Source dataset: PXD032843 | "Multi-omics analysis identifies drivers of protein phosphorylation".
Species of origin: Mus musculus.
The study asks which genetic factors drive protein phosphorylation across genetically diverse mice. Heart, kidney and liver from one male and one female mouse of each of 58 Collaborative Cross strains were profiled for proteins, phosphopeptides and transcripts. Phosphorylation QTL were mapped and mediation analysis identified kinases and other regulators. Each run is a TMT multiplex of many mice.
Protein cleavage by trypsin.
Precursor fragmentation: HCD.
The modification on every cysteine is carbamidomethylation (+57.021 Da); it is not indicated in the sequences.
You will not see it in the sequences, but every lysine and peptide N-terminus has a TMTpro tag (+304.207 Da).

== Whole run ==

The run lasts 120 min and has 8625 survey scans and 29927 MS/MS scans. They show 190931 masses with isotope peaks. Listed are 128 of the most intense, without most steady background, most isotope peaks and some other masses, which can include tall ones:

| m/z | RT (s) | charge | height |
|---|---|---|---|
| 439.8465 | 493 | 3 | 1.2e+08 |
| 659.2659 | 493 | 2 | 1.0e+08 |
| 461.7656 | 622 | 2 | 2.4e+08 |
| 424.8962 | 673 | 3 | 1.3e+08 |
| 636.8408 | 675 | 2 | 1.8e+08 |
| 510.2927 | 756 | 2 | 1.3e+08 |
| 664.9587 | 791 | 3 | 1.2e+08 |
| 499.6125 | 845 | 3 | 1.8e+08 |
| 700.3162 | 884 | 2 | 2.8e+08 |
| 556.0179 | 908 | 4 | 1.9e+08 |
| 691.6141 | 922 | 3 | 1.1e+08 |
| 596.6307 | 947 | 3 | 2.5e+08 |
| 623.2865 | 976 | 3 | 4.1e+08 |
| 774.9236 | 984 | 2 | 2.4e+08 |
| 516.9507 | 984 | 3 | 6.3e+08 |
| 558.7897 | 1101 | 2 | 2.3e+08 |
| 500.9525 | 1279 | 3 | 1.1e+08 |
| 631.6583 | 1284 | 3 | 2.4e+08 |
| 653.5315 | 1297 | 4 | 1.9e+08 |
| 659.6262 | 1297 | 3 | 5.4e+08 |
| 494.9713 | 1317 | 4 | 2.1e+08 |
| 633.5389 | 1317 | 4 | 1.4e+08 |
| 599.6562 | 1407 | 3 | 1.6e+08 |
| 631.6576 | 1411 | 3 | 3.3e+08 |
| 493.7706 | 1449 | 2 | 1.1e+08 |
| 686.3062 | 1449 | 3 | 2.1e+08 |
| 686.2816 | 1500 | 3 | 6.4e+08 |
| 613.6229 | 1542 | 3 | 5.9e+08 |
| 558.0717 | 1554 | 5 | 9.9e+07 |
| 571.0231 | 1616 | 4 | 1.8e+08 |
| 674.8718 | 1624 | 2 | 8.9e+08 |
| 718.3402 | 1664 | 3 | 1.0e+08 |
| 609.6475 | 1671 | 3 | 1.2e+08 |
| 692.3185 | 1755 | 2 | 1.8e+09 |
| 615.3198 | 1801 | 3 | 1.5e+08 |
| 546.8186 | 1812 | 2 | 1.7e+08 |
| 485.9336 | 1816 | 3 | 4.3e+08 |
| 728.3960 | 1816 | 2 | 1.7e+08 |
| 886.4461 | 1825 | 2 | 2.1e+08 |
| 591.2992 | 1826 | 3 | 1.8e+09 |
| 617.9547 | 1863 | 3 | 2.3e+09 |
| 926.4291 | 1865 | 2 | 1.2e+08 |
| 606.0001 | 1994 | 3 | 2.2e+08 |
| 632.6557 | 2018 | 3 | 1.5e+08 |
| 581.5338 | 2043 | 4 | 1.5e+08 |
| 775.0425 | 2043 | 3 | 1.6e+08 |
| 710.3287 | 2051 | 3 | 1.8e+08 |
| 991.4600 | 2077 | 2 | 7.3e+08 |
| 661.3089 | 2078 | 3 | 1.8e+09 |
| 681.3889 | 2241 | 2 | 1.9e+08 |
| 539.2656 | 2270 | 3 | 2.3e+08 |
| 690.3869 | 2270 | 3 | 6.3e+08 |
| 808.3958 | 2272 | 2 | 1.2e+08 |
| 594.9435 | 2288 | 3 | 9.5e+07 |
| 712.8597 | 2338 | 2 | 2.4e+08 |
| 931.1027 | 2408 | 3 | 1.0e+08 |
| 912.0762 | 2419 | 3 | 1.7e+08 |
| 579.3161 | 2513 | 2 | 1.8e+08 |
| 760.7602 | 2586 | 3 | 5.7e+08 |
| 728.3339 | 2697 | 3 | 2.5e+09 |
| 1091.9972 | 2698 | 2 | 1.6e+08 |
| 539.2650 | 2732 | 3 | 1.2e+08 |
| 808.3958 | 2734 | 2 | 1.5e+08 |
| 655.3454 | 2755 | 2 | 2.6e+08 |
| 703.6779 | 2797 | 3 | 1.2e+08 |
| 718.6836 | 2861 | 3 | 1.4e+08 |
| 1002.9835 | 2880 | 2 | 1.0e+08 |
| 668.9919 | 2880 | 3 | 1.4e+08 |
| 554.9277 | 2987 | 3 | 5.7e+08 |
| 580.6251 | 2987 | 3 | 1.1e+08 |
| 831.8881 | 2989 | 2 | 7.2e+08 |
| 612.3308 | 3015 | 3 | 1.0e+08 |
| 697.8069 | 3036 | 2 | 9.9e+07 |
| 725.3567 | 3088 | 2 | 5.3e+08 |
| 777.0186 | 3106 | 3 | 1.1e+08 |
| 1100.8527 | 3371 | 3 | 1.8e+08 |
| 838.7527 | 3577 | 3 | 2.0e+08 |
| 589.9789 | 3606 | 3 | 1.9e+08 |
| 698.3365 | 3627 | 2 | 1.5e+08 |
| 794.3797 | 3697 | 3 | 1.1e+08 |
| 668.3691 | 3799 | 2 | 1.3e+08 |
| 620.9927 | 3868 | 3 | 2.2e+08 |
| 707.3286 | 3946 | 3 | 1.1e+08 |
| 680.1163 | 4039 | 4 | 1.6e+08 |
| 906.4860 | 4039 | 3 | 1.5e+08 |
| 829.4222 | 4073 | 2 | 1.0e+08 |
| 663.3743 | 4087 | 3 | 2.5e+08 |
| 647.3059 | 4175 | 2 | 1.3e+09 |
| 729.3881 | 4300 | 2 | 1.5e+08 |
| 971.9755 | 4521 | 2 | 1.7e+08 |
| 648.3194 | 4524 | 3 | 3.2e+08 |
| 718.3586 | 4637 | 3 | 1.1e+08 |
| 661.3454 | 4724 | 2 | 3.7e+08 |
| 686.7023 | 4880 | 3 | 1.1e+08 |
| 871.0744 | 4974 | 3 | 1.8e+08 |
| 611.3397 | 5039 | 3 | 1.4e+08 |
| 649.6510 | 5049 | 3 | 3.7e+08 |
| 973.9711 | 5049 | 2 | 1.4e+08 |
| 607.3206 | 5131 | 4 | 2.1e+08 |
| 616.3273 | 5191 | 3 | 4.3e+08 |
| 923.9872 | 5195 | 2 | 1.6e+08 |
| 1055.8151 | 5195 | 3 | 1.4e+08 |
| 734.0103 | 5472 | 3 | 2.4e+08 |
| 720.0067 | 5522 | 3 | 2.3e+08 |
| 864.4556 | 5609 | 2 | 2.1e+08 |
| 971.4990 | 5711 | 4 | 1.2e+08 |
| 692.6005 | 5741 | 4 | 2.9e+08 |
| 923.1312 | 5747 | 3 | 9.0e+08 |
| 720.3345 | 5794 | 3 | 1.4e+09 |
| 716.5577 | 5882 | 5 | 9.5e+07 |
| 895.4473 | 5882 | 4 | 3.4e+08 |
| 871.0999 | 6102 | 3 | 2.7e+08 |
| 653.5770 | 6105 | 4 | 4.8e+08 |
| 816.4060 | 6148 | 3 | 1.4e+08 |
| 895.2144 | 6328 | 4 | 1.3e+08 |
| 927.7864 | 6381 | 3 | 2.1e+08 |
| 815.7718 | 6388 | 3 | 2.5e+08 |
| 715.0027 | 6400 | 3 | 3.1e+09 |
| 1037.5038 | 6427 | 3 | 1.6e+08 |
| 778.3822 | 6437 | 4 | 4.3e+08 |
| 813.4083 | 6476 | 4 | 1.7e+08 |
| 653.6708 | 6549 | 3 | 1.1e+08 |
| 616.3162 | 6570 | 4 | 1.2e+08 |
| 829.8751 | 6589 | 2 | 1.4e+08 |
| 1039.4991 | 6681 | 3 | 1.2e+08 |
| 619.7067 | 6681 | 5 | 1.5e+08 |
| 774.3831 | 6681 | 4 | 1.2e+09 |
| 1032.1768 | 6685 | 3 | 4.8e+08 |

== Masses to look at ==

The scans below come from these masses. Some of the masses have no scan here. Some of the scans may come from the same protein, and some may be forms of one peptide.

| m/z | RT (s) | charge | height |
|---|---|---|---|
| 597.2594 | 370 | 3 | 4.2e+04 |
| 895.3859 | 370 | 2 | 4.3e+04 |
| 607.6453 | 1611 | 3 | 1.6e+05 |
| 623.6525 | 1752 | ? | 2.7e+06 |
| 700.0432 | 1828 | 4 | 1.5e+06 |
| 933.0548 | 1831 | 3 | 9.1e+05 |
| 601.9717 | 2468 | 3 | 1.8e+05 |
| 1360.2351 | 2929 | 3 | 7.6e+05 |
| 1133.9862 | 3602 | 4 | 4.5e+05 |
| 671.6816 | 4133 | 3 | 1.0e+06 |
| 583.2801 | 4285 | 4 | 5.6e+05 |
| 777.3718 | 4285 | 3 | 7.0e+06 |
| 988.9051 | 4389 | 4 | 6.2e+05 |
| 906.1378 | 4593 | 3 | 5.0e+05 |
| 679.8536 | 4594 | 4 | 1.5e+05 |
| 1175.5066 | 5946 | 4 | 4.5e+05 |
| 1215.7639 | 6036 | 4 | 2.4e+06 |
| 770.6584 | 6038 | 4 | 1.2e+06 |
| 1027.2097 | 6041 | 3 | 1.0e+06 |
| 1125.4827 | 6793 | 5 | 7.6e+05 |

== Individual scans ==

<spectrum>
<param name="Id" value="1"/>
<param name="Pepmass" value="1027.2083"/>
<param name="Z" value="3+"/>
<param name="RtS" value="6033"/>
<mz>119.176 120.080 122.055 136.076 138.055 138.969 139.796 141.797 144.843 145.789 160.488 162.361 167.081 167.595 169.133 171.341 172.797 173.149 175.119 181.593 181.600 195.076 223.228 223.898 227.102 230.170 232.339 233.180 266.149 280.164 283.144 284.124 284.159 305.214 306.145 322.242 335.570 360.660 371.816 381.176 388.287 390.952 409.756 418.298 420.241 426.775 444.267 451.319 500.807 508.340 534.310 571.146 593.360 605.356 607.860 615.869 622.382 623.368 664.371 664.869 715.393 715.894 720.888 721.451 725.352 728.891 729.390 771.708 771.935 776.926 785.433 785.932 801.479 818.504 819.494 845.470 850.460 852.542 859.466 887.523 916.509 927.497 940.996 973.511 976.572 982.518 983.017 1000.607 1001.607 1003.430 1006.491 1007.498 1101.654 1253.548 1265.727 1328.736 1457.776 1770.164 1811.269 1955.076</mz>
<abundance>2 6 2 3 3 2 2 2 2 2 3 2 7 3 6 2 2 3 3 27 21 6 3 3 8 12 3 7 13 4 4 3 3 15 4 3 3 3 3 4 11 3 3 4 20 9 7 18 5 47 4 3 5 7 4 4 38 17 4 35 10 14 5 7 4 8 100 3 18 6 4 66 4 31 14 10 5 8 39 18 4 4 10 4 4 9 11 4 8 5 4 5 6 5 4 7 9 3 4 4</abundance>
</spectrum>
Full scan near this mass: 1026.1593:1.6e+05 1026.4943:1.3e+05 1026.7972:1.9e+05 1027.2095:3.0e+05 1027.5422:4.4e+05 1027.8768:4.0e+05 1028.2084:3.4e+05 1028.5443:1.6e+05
Putative IDs:
  DKPTYDEIFYTLS[+79.9663]PVNGK: 0.99
Protein: EH domain-containing protein 1 (Ehd1, Q9WVK4)
Fragment annotation: [(729.390, "b7 2+"), (785.932, "b8 2+"), (508.340, "y2"), (859.466, "b9 2+"), (622.382, "y3"), (664.869, "b6 2+"), (818.504, "y5"), (420.241, "b1"), (451.319, "y1"), (887.523, "y6-H3PO4"), (305.214, "cleaved tag"), (983.017, "b11-NH3 2+"), (940.996, "b10 2+"), (426.775, "b2 2+"), (982.518, "b11-H2O 2+"), (1457.776, "b7"), (852.542, "b2"), (721.451, "y4"), (605.356, "y3-NH3"), (1328.736, "b6"), (444.267, "y6-H3PO4 2+"), (1101.654, "y8-H3PO4"), (776.926, "b8-H2O 2+"), (120.080, "imm. F"), (850.460, "b9-H2O 2+"), (500.807, "y7-H3PO4 2+"), (801.479, "y5-NH3"), (1000.607, "y7-H3PO4"), (1006.491, "y14-H2O 2+"), (136.076, "imm. Y"), (409.756, "y5 2+")]

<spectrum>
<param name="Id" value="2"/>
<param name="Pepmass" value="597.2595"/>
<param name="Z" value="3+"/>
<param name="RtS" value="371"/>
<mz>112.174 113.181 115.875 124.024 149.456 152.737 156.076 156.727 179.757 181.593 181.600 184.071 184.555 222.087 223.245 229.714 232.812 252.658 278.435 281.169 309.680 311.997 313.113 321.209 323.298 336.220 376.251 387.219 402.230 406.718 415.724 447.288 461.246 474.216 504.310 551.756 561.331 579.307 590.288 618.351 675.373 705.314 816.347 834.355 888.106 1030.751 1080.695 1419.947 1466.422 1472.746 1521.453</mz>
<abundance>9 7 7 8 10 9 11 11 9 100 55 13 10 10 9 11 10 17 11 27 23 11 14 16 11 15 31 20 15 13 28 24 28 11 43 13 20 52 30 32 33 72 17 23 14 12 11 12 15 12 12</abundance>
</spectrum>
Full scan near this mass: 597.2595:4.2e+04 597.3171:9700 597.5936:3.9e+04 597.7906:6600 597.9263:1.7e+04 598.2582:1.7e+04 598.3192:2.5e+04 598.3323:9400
Putative IDs:
  AAGGGGGS[+79.9663]GEDEAQSR: 0.99
Protein: Golgi phosphoprotein 3 (Golph3, Q9CRA5)
Fragment annotation: [(705.314, "y6"), (504.310, "b3"), (675.373, "b6"), (618.351, "b5"), (376.251, "b1"), (590.288, "y5"), (461.246, "y4"), (447.288, "b2"), (834.355, "y7"), (561.331, "b4"), (816.347, "y7-H2O")]

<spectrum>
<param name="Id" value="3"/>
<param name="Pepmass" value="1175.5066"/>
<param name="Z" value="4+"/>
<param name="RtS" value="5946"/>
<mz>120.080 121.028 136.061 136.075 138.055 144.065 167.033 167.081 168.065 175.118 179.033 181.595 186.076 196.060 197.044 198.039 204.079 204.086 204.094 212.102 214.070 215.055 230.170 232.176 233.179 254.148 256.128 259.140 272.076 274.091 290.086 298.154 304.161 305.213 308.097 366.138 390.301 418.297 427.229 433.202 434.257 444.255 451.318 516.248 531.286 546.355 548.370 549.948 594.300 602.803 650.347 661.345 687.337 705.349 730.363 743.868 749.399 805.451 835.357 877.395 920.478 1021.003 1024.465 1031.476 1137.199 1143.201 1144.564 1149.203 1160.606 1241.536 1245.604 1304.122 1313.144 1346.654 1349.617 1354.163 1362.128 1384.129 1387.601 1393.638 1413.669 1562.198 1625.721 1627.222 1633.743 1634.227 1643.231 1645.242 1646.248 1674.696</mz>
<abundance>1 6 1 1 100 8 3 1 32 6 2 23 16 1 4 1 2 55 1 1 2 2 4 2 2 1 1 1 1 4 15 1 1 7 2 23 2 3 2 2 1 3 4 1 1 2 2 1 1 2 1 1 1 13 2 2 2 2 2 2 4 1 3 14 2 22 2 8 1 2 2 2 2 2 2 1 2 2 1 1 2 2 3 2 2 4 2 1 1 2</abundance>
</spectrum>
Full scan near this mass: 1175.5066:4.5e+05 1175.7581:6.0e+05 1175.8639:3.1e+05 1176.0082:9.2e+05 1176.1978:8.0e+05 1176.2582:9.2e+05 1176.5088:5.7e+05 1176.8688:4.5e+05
Putative IDs: unknown

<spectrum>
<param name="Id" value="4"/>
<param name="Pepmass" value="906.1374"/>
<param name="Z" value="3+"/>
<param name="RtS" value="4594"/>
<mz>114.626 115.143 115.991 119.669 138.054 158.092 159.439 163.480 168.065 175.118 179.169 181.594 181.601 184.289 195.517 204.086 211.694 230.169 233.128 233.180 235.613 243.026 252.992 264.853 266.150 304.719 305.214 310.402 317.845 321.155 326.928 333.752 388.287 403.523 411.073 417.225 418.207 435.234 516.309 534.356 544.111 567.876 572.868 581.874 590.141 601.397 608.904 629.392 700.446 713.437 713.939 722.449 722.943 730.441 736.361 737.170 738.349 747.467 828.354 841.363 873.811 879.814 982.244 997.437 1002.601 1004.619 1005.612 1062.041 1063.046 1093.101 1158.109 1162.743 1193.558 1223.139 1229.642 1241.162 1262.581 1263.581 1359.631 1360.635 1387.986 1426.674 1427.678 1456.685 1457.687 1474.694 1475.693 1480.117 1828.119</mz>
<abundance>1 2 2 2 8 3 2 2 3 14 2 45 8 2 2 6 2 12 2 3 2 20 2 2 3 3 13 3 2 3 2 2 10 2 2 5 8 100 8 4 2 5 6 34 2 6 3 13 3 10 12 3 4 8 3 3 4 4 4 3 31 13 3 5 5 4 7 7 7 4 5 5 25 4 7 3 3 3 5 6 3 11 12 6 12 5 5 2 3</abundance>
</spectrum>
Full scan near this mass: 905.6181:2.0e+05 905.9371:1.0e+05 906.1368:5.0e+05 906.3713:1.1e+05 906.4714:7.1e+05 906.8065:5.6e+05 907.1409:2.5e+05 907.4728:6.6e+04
Putative IDs:
  PNLTKPPS[+79.9663]PVTCVSDPYR: 0.99
Protein: Terminal uridylyltransferase 7 (Tut7, Q5BLK4)
Fragment annotation: [(435.234, "y3"), (581.874, "b5 2+"), (1193.558, "y10"), (175.118, "y1"), (629.392, "b3"), (305.214, "cleaved tag"), (713.939, "b8-H3PO4 2+ iso1"), (713.437, "b8-H3PO4 2+"), (730.441, "b4"), (418.207, "y3-NH3"), (516.309, "b2"), (1360.635, "y12-H3PO4 iso1"), (601.397, "a3"), (1456.685, "y13-H3PO4"), (572.868, "b5-H2O 2+"), (997.437, "y8"), (1162.743, "b5"), (417.225, "y3-H2O"), (1359.631, "y12-H3PO4"), (1263.581, "y11-H3PO4 iso1"), (1262.581, "y11-H3PO4"), (321.155, "y2-NH3"), (158.092, "y1-NH3"), (736.361, "y6")]

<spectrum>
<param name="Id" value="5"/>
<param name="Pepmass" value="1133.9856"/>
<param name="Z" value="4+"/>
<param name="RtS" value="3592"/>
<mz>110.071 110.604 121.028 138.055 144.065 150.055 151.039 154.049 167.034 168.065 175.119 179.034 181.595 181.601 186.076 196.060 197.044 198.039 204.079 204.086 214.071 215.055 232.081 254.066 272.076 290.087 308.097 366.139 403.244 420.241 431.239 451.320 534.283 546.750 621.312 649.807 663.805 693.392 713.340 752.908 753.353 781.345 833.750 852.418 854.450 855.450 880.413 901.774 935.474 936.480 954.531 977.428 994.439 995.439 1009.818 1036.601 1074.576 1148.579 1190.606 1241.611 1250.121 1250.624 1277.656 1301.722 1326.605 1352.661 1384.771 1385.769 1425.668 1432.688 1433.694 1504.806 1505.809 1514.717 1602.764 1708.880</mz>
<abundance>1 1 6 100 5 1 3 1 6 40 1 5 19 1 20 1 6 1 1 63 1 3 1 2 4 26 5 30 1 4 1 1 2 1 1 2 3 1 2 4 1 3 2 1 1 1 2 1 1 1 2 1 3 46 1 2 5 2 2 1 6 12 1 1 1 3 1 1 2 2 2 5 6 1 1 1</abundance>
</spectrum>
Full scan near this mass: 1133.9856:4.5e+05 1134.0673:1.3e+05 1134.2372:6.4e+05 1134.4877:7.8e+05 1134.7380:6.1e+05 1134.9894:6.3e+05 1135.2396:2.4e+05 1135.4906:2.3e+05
Putative IDs:
  DNSCVDPPHVPNATIVTR with an N-glycan of composition HexNAc4Hex5NeuGc2 (+2236.762 Da) (unlocalised): 0.90
Protein: Complement factor H (Cfh, P06909)
Fragment annotation: [(138.055, "ox HexNAc fragment"), (204.086, "ox HexNAc"), (995.439, "b6"), (168.065, "ox HexNAc-2H2O"), (366.139, "ox HexHexNAc"), (290.087, "ox NeuGc-H2O"), (186.076, "ox HexNAc-H2O"), (1250.624, "Y1 2+ iso1"), (1250.121, "Y1 2+"), (144.065, "ox HexNAc fragment"), (308.097, "ox NeuGc"), (420.241, "b1"), (663.805, "b9 2+"), (781.345, "b4"), (880.413, "b5"), (833.750, "Y1 3+"), (1425.668, "b10"), (713.340, "b10 2+"), (534.283, "b2"), (1148.579, "Y0 2+"), (1432.688, "Y3 2+"), (431.239, "internal-PPHV"), (977.428, "b6-H2O"), (753.353, "b11-NH3 2+"), (621.312, "b3"), (852.418, "a5"), (175.119, "y1"), (1301.722, "y12"), (110.071, "imm. H"), (1326.605, "b9")]

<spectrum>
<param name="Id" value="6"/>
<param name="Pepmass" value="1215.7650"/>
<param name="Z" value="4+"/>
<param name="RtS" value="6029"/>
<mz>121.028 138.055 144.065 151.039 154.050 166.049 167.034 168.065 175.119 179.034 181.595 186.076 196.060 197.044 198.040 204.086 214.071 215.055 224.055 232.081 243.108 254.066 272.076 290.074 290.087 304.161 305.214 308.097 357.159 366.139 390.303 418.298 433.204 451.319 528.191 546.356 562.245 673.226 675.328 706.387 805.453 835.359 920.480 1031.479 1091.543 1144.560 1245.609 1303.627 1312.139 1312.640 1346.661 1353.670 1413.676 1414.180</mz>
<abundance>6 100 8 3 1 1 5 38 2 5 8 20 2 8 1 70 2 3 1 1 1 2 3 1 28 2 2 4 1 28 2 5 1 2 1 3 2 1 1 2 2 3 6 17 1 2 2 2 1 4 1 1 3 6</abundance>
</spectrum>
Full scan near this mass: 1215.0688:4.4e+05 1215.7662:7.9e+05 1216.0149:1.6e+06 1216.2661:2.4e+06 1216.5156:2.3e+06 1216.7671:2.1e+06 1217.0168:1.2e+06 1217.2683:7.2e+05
Putative IDs:
  IQCVDGN[+2236.7623]WTTLPVCIEEER: 0.90
Protein: Complement factor H (Cfh, P06909)
Fragment annotation: [(138.055, "ox HexNAc fragment"), (204.086, "ox HexNAc"), (168.065, "ox HexNAc-2H2O"), (366.139, "ox HexHexNAc"), (290.087, "ox NeuGc-H2O"), (186.076, "ox HexNAc-H2O"), (1031.479, "y8"), (144.065, "ox HexNAc fragment"), (920.480, "b5"), (1414.180, "Y1 2+ iso1"), (418.298, "b1"), (308.097, "ox NeuGc"), (546.356, "b2"), (1413.676, "Y1 2+"), (835.359, "y6"), (304.161, "y2"), (390.303, "a1"), (175.119, "y1"), (305.214, "cleaved tag"), (1144.560, "y9"), (706.387, "b3"), (805.453, "b4"), (1245.609, "y10"), (562.245, "y4"), (675.328, "y5"), (528.191, "ox Hex2HexNAc"), (433.204, "y3"), (1346.661, "y11"), (1091.543, "b7"), (357.159, "internal-PVC"), (1312.139, "Y0 2+")]

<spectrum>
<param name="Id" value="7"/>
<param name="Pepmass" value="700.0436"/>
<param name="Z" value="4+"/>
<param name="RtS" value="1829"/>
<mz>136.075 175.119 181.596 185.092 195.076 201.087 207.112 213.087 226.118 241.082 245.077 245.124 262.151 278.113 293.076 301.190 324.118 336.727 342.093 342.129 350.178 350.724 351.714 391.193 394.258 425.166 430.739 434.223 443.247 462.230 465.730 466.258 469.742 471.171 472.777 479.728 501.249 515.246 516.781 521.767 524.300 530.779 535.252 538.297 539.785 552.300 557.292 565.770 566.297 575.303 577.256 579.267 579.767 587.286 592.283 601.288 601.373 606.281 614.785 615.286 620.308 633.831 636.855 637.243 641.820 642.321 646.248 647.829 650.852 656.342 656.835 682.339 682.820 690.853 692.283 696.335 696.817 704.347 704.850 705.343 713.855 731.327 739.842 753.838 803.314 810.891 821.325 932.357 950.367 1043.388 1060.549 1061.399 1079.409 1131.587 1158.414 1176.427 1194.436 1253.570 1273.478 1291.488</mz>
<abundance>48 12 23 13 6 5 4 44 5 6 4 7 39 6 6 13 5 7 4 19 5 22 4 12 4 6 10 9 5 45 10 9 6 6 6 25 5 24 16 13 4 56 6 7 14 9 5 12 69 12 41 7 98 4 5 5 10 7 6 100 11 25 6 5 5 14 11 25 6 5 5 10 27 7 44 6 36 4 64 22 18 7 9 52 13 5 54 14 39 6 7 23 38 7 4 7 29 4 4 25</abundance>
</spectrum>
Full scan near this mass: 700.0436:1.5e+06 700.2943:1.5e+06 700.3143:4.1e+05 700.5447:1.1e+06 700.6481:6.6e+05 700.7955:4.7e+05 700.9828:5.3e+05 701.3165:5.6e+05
Putative IDs:
  RAS[+79.9663]VCAEAYNPDEEEDDAESR: 0.99
Protein: cAMP-dependent protein kinase type II-beta regulatory subunit (Prkar2b, P31324)
Fragment annotation: [(615.286, "b8 2+"), (579.767, "b7 2+"), (566.297, "b8-H3PO4 2+"), (704.850, "b10-H3PO4 2+"), (530.779, "b7-H3PO4 2+"), (821.325, "y7"), (753.838, "b10 2+"), (136.075, "imm. Y"), (462.230, "y4"), (213.087, "internal-PD"), (692.283, "y6"), (577.256, "y5"), (950.367, "y8"), (262.151, "y2"), (1079.409, "y9"), (696.817, "b9 2+"), (1194.436, "y10"), (1291.488, "y11"), (647.829, "b9-H3PO4 2+"), (479.728, "b5 2+"), (515.246, "b6 2+"), (1061.399, "y9-H2O"), (350.724, "b4-H3PO4 2+"), (342.129, "internal-PDE"), (932.357, "y8-H2O"), (301.190, "b3-H3PO4 2+"), (803.314, "y7-H2O"), (185.092, "internal-PD-CO"), (391.193, "y3"), (175.119, "y1"), (646.248, "y11 2+"), (601.373, "b3-H3PO4"), (430.739, "b5-H3PO4 2+"), (466.258, "b6-H3PO4 2+"), (1131.587, "b8-H3PO4"), (606.281, "b8-H2O 2+"), (1060.549, "b7-H3PO4"), (245.124, "y2-NH3"), (1176.427, "y10-H2O"), (471.171, "internal-PDEE"), (278.113, "internal-YN"), (637.243, "y11-H2O 2+"), (201.087, "internal-AE"), (810.891, "b12-H3PO4 2+"), (350.178, "b3 2+"), (324.118, "internal-PDE-H2O"), (1273.478, "y11-H2O"), (245.077, "internal-DE")]

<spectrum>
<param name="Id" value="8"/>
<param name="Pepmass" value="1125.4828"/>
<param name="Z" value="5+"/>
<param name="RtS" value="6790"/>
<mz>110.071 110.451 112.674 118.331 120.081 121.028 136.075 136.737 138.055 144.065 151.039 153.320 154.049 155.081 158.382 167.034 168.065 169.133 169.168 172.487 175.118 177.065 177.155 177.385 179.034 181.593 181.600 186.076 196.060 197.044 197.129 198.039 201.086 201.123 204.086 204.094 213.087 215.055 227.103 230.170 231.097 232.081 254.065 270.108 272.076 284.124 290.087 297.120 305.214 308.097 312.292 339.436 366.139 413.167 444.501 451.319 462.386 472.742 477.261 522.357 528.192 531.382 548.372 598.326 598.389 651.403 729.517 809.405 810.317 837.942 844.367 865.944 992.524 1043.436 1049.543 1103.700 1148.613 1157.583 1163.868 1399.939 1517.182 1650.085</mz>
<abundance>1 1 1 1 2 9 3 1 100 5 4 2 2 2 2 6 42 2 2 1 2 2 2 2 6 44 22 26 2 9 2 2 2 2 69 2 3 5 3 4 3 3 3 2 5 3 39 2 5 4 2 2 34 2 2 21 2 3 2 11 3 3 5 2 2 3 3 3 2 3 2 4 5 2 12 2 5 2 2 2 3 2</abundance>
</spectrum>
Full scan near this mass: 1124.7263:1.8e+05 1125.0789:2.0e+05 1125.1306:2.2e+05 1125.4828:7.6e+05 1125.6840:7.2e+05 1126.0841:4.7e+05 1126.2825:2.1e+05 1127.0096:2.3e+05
Putative IDs: none found

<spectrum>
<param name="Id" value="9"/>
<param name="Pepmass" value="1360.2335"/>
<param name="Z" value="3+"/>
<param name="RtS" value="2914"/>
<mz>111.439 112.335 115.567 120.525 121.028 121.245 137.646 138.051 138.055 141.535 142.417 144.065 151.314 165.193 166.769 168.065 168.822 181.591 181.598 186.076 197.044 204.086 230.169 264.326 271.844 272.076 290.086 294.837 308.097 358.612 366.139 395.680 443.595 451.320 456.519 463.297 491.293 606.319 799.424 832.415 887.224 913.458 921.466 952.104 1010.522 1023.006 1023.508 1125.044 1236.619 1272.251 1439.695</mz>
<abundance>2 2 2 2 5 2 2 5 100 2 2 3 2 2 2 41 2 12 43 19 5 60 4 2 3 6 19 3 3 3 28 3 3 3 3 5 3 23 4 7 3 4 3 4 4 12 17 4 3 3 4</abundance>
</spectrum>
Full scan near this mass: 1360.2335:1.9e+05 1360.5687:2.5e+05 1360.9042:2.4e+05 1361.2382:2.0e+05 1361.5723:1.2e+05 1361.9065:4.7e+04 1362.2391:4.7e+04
Putative IDs:
  WDPEPN[+2236.7623]CTSK: 0.90
Protein: Complement factor H (Cfh, P06909)
Fragment annotation: [(138.055, "ox HexNAc fragment"), (204.086, "ox HexNAc"), (168.065, "ox HexNAc-2H2O"), (366.139, "ox HexHexNAc"), (606.319, "b2"), (290.086, "ox NeuGc-H2O"), (186.076, "ox HexNAc-H2O"), (1023.508, "Y1 2+ iso1"), (1023.006, "Y1 2+"), (832.415, "b4"), (463.297, "a1"), (1010.522, "y6"), (799.424, "y4"), (1236.619, "y8"), (921.466, "Y0 2+"), (308.097, "ox NeuGc"), (491.293, "b1"), (144.065, "ox HexNAc fragment"), (451.320, "y1")]

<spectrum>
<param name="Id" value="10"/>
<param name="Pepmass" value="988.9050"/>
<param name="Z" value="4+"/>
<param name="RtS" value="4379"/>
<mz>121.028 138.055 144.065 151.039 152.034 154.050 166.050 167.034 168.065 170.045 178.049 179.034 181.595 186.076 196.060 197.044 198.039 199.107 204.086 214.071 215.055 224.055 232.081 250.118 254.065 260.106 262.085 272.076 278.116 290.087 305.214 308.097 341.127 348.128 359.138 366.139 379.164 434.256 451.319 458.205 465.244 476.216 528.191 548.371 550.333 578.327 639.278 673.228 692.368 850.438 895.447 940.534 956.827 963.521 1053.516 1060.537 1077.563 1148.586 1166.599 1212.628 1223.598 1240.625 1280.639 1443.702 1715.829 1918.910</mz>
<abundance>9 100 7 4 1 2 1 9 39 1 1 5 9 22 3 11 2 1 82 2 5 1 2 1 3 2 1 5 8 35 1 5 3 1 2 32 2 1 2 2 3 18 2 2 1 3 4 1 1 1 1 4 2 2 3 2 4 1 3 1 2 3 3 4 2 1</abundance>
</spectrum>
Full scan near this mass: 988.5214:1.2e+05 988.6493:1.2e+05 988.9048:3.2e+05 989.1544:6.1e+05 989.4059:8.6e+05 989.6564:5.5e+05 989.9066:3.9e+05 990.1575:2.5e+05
Putative IDs:
  CIN[+2236.7623]GTINYPTCV: 0.90
Protein: Complement factor H (Cfh, P06909)
Fragment annotation: [(138.055, "ox HexNAc fragment"), (204.086, "ox HexNAc"), (168.065, "ox HexNAc-2H2O"), (290.087, "ox NeuGc-H2O"), (366.139, "ox HexHexNAc"), (186.076, "ox HexNAc-H2O"), (476.216, "y4"), (278.116, "y2"), (144.065, "ox HexNAc fragment"), (308.097, "ox NeuGc"), (1077.563, "b7"), (639.278, "y5"), (1240.625, "b8"), (341.127, "internal-PTC-H2O"), (578.327, "b2"), (465.244, "b1"), (359.138, "internal-PTC"), (1223.598, "b8-NH3"), (963.521, "b6"), (379.164, "y3"), (458.205, "y4-H2O"), (1715.829, "Y0"), (260.106, "y2-H2O"), (528.191, "ox Hex2HexNAc"), (1060.537, "b7-NH3"), (1212.628, "a8"), (692.368, "b3"), (262.085, "internal-TC"), (850.438, "b5"), (550.333, "a2"), (305.214, "cleaved tag"), (199.107, "internal-PT"), (1918.910, "Y1")]

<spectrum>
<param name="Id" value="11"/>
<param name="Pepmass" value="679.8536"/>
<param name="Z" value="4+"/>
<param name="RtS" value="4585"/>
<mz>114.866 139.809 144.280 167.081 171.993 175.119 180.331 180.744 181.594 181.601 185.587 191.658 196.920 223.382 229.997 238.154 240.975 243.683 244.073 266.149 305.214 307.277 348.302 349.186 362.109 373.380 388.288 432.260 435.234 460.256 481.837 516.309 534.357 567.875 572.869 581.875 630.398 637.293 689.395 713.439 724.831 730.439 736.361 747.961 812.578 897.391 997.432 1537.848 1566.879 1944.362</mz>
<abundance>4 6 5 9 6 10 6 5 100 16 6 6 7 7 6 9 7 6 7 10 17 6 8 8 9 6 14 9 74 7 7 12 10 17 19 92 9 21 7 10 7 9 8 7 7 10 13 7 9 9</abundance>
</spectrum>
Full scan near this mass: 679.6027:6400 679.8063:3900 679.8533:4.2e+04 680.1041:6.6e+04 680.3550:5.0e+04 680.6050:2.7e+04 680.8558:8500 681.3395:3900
The same neutral mass as scan 4, in a different charge state and at about the same time. Shared peaks include that scan's b2, b4, b5 2+, y1, y3, y6 and y8.
Putative IDs:
  PNLTKPPS[+79.9663]PVTCVSDPYR: 0.99
Protein: Terminal uridylyltransferase 7 (Tut7, Q5BLK4)
Fragment annotation: [(581.875, "b5 2+"), (435.234, "y3"), (637.293, "y5"), (572.869, "b5-H2O 2+"), (305.214, "cleaved tag"), (997.432, "y8"), (516.309, "b2"), (175.119, "y1"), (713.439, "b8-H3PO4 2+"), (534.357, "internal-TK"), (362.109, "internal-PPS[+79.9663]"), (630.398, "b6 2+"), (730.439, "b4"), (736.361, "y6")]

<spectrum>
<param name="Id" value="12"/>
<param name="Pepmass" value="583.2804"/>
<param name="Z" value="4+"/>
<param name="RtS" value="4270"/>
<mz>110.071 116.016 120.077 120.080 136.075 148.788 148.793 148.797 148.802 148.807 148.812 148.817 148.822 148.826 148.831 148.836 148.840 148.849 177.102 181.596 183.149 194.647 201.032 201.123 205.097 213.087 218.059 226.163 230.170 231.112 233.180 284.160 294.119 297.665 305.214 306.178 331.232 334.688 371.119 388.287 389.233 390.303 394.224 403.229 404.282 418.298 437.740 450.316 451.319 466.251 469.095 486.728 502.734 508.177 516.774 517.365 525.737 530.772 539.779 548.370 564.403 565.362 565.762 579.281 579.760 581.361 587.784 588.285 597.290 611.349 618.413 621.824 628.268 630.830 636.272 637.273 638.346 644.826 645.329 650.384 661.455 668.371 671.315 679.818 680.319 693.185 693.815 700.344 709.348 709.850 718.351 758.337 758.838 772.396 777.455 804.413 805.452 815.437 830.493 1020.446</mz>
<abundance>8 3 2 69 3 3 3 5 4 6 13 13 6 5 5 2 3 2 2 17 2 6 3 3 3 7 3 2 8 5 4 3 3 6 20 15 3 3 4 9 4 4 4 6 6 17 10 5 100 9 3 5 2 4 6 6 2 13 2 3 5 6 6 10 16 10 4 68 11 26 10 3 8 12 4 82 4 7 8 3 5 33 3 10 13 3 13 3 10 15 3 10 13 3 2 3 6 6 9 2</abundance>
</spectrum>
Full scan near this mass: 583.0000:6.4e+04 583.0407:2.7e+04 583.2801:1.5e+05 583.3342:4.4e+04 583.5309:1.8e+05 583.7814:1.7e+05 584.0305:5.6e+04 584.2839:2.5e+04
Putative IDs:
  IYSHS[+79.9663]GEDIEFGCK: 0.75
  IYS[+79.9663]HSGEDIEFGCK: 0.25
Protein: Complement factor H (Cfh, P06909)
Fragment annotation, taking the likeliest candidate: [(451.319, "y1"), (637.273, "b8 2+"), (120.080, "imm. F"), (588.285, "b8-H3PO4 2+"), (668.371, "y3"), (611.349, "y2"), (305.214, "cleaved tag"), (418.298, "b1"), (579.760, "b7 2+"), (709.850, "b10-H3PO4 2+ iso1"), (306.178, "y2 2+"), (758.838, "b10 2+ iso1"), (693.815, "b9 2+"), (530.772, "b7-H3PO4 2+"), (581.361, "b2"), (437.740, "b5-H3PO4 2+"), (758.337, "b10 2+"), (709.348, "b10-H3PO4 2+"), (466.251, "b6-H3PO4 2+"), (110.071, "imm. H"), (628.268, "b8-H2O 2+"), (645.329, "b9-H3PO4 2+ iso1"), (644.826, "b9-H3PO4 2+"), (297.665, "y2-NH3 2+"), (815.437, "y4"), (805.452, "b4"), (403.229, "b4 2+"), (486.728, "b5 2+"), (394.224, "b4-H2O 2+"), (390.303, "a1"), (334.688, "y3 2+"), (218.059, "internal-GC"), (205.097, "internal-FG"), (650.384, "b3-H2O"), (136.075, "imm. Y"), (671.315, "y9-NH3 2+"), (469.095, "internal-S[+79.9663]GED"), (777.455, "a4"), (177.102, "internal-FG-CO"), (226.163, "y1 2+")]

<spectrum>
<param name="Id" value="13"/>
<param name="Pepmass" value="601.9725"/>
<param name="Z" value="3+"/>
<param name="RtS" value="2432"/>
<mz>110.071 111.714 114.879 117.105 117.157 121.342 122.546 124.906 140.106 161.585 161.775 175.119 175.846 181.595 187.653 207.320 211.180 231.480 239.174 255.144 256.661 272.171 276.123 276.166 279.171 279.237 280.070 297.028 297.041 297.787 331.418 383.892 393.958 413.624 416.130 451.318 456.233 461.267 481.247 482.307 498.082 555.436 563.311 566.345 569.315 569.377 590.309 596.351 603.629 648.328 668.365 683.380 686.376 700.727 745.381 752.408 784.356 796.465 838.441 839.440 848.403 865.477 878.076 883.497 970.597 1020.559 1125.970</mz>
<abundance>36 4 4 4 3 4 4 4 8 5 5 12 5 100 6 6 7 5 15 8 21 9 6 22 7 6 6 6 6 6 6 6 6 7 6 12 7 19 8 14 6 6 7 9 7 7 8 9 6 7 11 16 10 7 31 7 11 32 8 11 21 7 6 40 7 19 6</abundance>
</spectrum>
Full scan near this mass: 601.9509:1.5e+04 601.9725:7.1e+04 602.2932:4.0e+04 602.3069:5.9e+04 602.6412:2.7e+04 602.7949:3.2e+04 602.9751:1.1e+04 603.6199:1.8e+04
Putative IDs:
  SS[+79.9663]PQHSLSNPLPR: 0.75
  S[+79.9663]SPQHSLSNPLPR: 0.25
Protein: Isoform 2 of Serine/threonine-protein kinase tousled-like 2 (Tlk2, O55047-2)
Fragment annotation, taking the likeliest candidate: [(883.497, "y8"), (110.071, "imm. H"), (796.465, "y7"), (1020.559, "y9"), (461.267, "b2-H3PO4"), (683.380, "y6"), (482.307, "y4"), (175.119, "y1"), (784.356, "b4"), (686.376, "b4-H3PO4"), (596.351, "y5"), (272.171, "y2"), (255.144, "y2-NH3"), (569.315, "parent-H3PO4 3+")]

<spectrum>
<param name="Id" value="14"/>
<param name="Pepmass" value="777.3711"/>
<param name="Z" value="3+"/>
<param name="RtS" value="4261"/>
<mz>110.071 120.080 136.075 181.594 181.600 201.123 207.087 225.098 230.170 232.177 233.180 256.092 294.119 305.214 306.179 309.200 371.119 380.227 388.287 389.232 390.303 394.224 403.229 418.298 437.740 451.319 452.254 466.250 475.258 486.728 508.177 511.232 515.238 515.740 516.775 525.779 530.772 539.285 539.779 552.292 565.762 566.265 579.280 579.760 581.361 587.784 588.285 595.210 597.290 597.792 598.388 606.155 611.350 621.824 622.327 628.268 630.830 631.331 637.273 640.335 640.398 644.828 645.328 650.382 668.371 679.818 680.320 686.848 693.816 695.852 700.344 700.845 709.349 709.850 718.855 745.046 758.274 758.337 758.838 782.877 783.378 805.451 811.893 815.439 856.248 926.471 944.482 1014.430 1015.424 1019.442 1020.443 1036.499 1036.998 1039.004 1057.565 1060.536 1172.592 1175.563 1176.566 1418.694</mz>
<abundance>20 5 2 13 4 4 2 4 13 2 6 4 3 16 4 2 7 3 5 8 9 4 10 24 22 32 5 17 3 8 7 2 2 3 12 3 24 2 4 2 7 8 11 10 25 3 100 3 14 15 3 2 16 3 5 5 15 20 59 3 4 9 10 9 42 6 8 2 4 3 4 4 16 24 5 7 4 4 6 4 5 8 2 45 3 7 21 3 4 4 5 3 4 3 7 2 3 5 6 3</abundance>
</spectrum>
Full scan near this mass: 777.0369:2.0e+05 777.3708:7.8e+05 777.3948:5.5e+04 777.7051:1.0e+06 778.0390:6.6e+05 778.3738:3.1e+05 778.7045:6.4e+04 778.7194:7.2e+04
Putative IDs:
  IYSHS[+79.9663]GEDIEFGCK: 0.90
  IYS[+79.9663]HSGEDIEFGCK: 0.05
Protein: Complement factor H (Cfh, P06909)
Fragment annotation, taking the likeliest candidate: [(588.285, "b8-H3PO4 2+"), (637.273, "b8 2+"), (815.439, "y4"), (668.371, "y3"), (451.319, "y1"), (581.361, "b2"), (418.298, "b1"), (709.850, "b10-H3PO4 2+ iso1"), (530.772, "b7-H3PO4 2+"), (437.740, "b5-H3PO4 2+"), (944.482, "y5"), (110.071, "imm. H"), (466.250, "b6-H3PO4 2+"), (305.214, "cleaved tag"), (611.350, "y2"), (709.349, "b10-H3PO4 2+"), (645.328, "b9-H3PO4 2+ iso1"), (403.229, "b4 2+"), (579.760, "b7 2+"), (390.303, "a1"), (650.382, "b3-H2O"), (644.828, "b9-H3PO4 2+"), (486.728, "b5 2+"), (805.451, "b4"), (926.471, "y5-H2O"), (1057.565, "y6"), (758.838, "b10 2+ iso1"), (1176.566, "b8-H3PO4 iso1"), (628.268, "b8-H2O 2+"), (783.378, "b11-H3PO4 2+ iso1"), (1175.563, "b8-H3PO4"), (120.080, "imm. F"), (640.398, "a3"), (394.224, "b4-H2O 2+"), (693.816, "b9 2+"), (225.098, "internal-SH"), (758.337, "b10 2+"), (306.179, "y2 2+"), (782.877, "b11-H3PO4 2+"), (1172.592, "y7"), (515.740, "b6 2+ iso1"), (207.087, "internal-SH-H2O"), (1060.536, "b7-H3PO4"), (515.238, "b6 2+"), (136.075, "imm. Y")]

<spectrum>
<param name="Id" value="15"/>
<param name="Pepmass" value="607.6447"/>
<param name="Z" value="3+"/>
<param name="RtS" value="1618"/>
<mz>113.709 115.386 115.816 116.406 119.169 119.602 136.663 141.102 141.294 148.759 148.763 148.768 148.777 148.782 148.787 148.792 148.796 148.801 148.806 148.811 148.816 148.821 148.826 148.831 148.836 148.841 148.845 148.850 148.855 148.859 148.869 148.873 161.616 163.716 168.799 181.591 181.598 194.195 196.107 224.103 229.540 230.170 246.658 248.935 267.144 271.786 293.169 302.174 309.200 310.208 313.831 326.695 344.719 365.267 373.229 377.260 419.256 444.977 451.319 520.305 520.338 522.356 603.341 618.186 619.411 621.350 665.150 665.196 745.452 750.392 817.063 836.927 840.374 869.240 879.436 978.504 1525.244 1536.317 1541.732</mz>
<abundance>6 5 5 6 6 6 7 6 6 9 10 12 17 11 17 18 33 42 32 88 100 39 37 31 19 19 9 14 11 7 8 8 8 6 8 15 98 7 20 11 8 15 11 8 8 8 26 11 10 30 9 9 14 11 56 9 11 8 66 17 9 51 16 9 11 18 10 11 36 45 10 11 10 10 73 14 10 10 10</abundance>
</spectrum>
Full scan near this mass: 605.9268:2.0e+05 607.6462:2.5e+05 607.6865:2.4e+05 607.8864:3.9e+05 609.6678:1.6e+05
Putative IDs:
  NTTEEVGS[+79.9663]PAK: 0.99
Protein: Terminal uridylyltransferase 7 (Tut7, Q5BLK4)
Fragment annotation: [(879.436, "b5"), (451.319, "y1"), (373.229, "y5-H3PO4 2+"), (522.356, "y2"), (750.392, "b4"), (745.452, "y5-H3PO4"), (310.208, "y3 2+"), (621.350, "b3"), (520.305, "b2"), (603.341, "b3-H2O"), (978.504, "b6"), (344.719, "y4-H3PO4 2+"), (419.256, "b1"), (619.411, "y3")]

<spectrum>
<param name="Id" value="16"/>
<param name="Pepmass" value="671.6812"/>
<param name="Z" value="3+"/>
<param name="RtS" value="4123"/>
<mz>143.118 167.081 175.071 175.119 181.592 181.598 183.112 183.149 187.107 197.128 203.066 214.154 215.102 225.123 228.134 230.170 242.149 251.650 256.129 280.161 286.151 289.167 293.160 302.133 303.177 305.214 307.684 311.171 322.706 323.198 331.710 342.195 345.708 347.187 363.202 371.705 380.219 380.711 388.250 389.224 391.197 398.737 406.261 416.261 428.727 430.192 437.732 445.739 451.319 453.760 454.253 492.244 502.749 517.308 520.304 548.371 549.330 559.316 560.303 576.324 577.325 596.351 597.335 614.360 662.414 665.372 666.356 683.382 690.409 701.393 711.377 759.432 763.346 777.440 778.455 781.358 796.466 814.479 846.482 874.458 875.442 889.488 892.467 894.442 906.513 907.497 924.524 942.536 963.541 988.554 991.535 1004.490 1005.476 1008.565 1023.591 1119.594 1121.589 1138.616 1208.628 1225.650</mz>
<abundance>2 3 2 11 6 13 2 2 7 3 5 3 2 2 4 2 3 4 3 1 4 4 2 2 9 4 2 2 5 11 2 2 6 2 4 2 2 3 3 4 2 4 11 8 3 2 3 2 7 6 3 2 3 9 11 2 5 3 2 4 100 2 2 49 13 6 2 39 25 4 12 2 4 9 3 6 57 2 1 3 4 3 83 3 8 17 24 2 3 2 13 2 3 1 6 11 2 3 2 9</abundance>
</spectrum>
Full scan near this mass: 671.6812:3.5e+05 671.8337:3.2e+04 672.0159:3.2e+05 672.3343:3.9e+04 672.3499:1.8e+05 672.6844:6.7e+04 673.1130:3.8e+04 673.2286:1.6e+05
Putative IDs:
  TNGISDVQIS[+79.9663]PTLQR: 0.99
Protein: Tyrosine-protein kinase JAK2 (Jak2, Q62120)
Fragment annotation: [(577.325, "b3"), (892.467, "b6"), (796.466, "y7-H3PO4"), (614.360, "y5"), (683.382, "y6-H3PO4"), (690.409, "b4"), (924.524, "y8-H3PO4"), (991.535, "b7"), (662.414, "a4"), (520.304, "b2"), (175.119, "y1"), (406.261, "b1"), (1119.594, "b8"), (777.440, "b5"), (517.308, "y4"), (303.177, "y2"), (1225.650, "y11-H3PO4"), (416.261, "y3"), (187.107, "internal-DV-CO"), (1023.591, "y9-H3PO4"), (781.358, "y6"), (203.066, "internal-SD"), (549.330, "a3"), (228.134, "internal-VQ"), (305.214, "cleaved tag"), (763.346, "y6-H2O"), (398.737, "y7-H3PO4 2+"), (875.442, "b6-NH3"), (286.151, "y2-NH3"), (502.749, "y8-H2O 2+"), (1005.476, "y8-NH3"), (874.458, "b6-H2O"), (963.541, "a7"), (1138.616, "y10-H3PO4"), (242.149, "internal-QI"), (894.442, "y7"), (214.154, "internal-QI-CO"), (559.316, "b3-H2O"), (596.351, "y5-H2O"), (307.684, "y5 2+"), (342.195, "y6-H3PO4 2+"), (597.335, "y5-NH3"), (430.192, "internal-SDVQ"), (759.432, "b5-H2O"), (302.133, "internal-SDV"), (215.102, "internal-DV"), (1004.490, "y8-H2O"), (175.071, "internal-SD-CO"), (560.303, "b3-NH3")]

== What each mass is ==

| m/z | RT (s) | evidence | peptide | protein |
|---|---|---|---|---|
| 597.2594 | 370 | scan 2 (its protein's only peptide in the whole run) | AAGGGGGS[+79.9663]GEDEAQSR | Golph3 (rests on one peptide) |
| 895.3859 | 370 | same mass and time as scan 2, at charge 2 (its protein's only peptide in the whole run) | AAGGGGGS[+79.9663]GEDEAQSR | Golph3 (rests on one peptide) |
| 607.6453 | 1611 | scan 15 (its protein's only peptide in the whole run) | NTTEEVGS[+79.9663]PAK | Tut7 (rests on one peptide) |
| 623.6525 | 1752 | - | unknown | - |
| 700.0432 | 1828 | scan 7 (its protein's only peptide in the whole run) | RAS[+79.9663]VCAEAYNPDEEEDDAESR | Prkar2b (rests on one peptide) |
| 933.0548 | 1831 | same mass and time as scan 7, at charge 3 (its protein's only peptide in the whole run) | RAS[+79.9663]VCAEAYNPDEEEDDAESR | Prkar2b (rests on one peptide) |
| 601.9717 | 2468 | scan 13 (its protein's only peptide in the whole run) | SS[+79.9663]PQHSLSNPLPR (site uncertain) | Tlk2 (rests on one peptide) |
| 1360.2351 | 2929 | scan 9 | WDPEPN[+2236.7623]CTSK | Cfh |
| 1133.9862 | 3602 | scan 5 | DNSCVDPPHVPNATIVTR + an N-glycan of composition HexNAc4Hex5NeuGc2 (+2236.762 Da) (site open) | Cfh |
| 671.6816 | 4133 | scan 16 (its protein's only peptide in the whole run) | TNGISDVQIS[+79.9663]PTLQR | Jak2 (rests on one peptide) |
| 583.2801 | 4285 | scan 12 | IYSHS[+79.9663]GEDIEFGCK (site uncertain) | Cfh |
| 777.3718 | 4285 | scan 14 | IYSHS[+79.9663]GEDIEFGCK (site uncertain) | Cfh |
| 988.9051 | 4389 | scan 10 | CIN[+2236.7623]GTINYPTCV | Cfh |
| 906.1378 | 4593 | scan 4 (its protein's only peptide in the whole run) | PNLTKPPS[+79.9663]PVTCVSDPYR | Tut7 (rests on one peptide) |
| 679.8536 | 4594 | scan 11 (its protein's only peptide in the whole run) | PNLTKPPS[+79.9663]PVTCVSDPYR | Tut7 (rests on one peptide) |
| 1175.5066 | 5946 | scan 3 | unknown | - |
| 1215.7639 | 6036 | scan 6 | IQCVDGN[+2236.7623]WTTLPVCIEEER | Cfh |
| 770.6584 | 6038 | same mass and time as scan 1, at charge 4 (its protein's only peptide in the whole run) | DKPTYDEIFYTLS[+79.9663]PVNGK | Ehd1 (rests on one peptide) |
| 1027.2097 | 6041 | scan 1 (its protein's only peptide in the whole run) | DKPTYDEIFYTLS[+79.9663]PVNGK | Ehd1 (rests on one peptide) |
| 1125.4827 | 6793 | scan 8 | unknown | - |

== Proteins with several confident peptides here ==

- Scans 4, 11 and 15: 2 peptides of Terminal uridylyltransferase 7 (Tut7, Q5BLK4). These scans cover residues 638-655 and 698-708 of its 1491 residues.
- Scans 5, 6, 9, 10, 12 and 14: 5 peptides of Complement factor H (Cfh, P06909). These scans cover residues 670-688, 796-805, 1050-1067, 1194-1207 and 1223-1234 of its 1234 residues.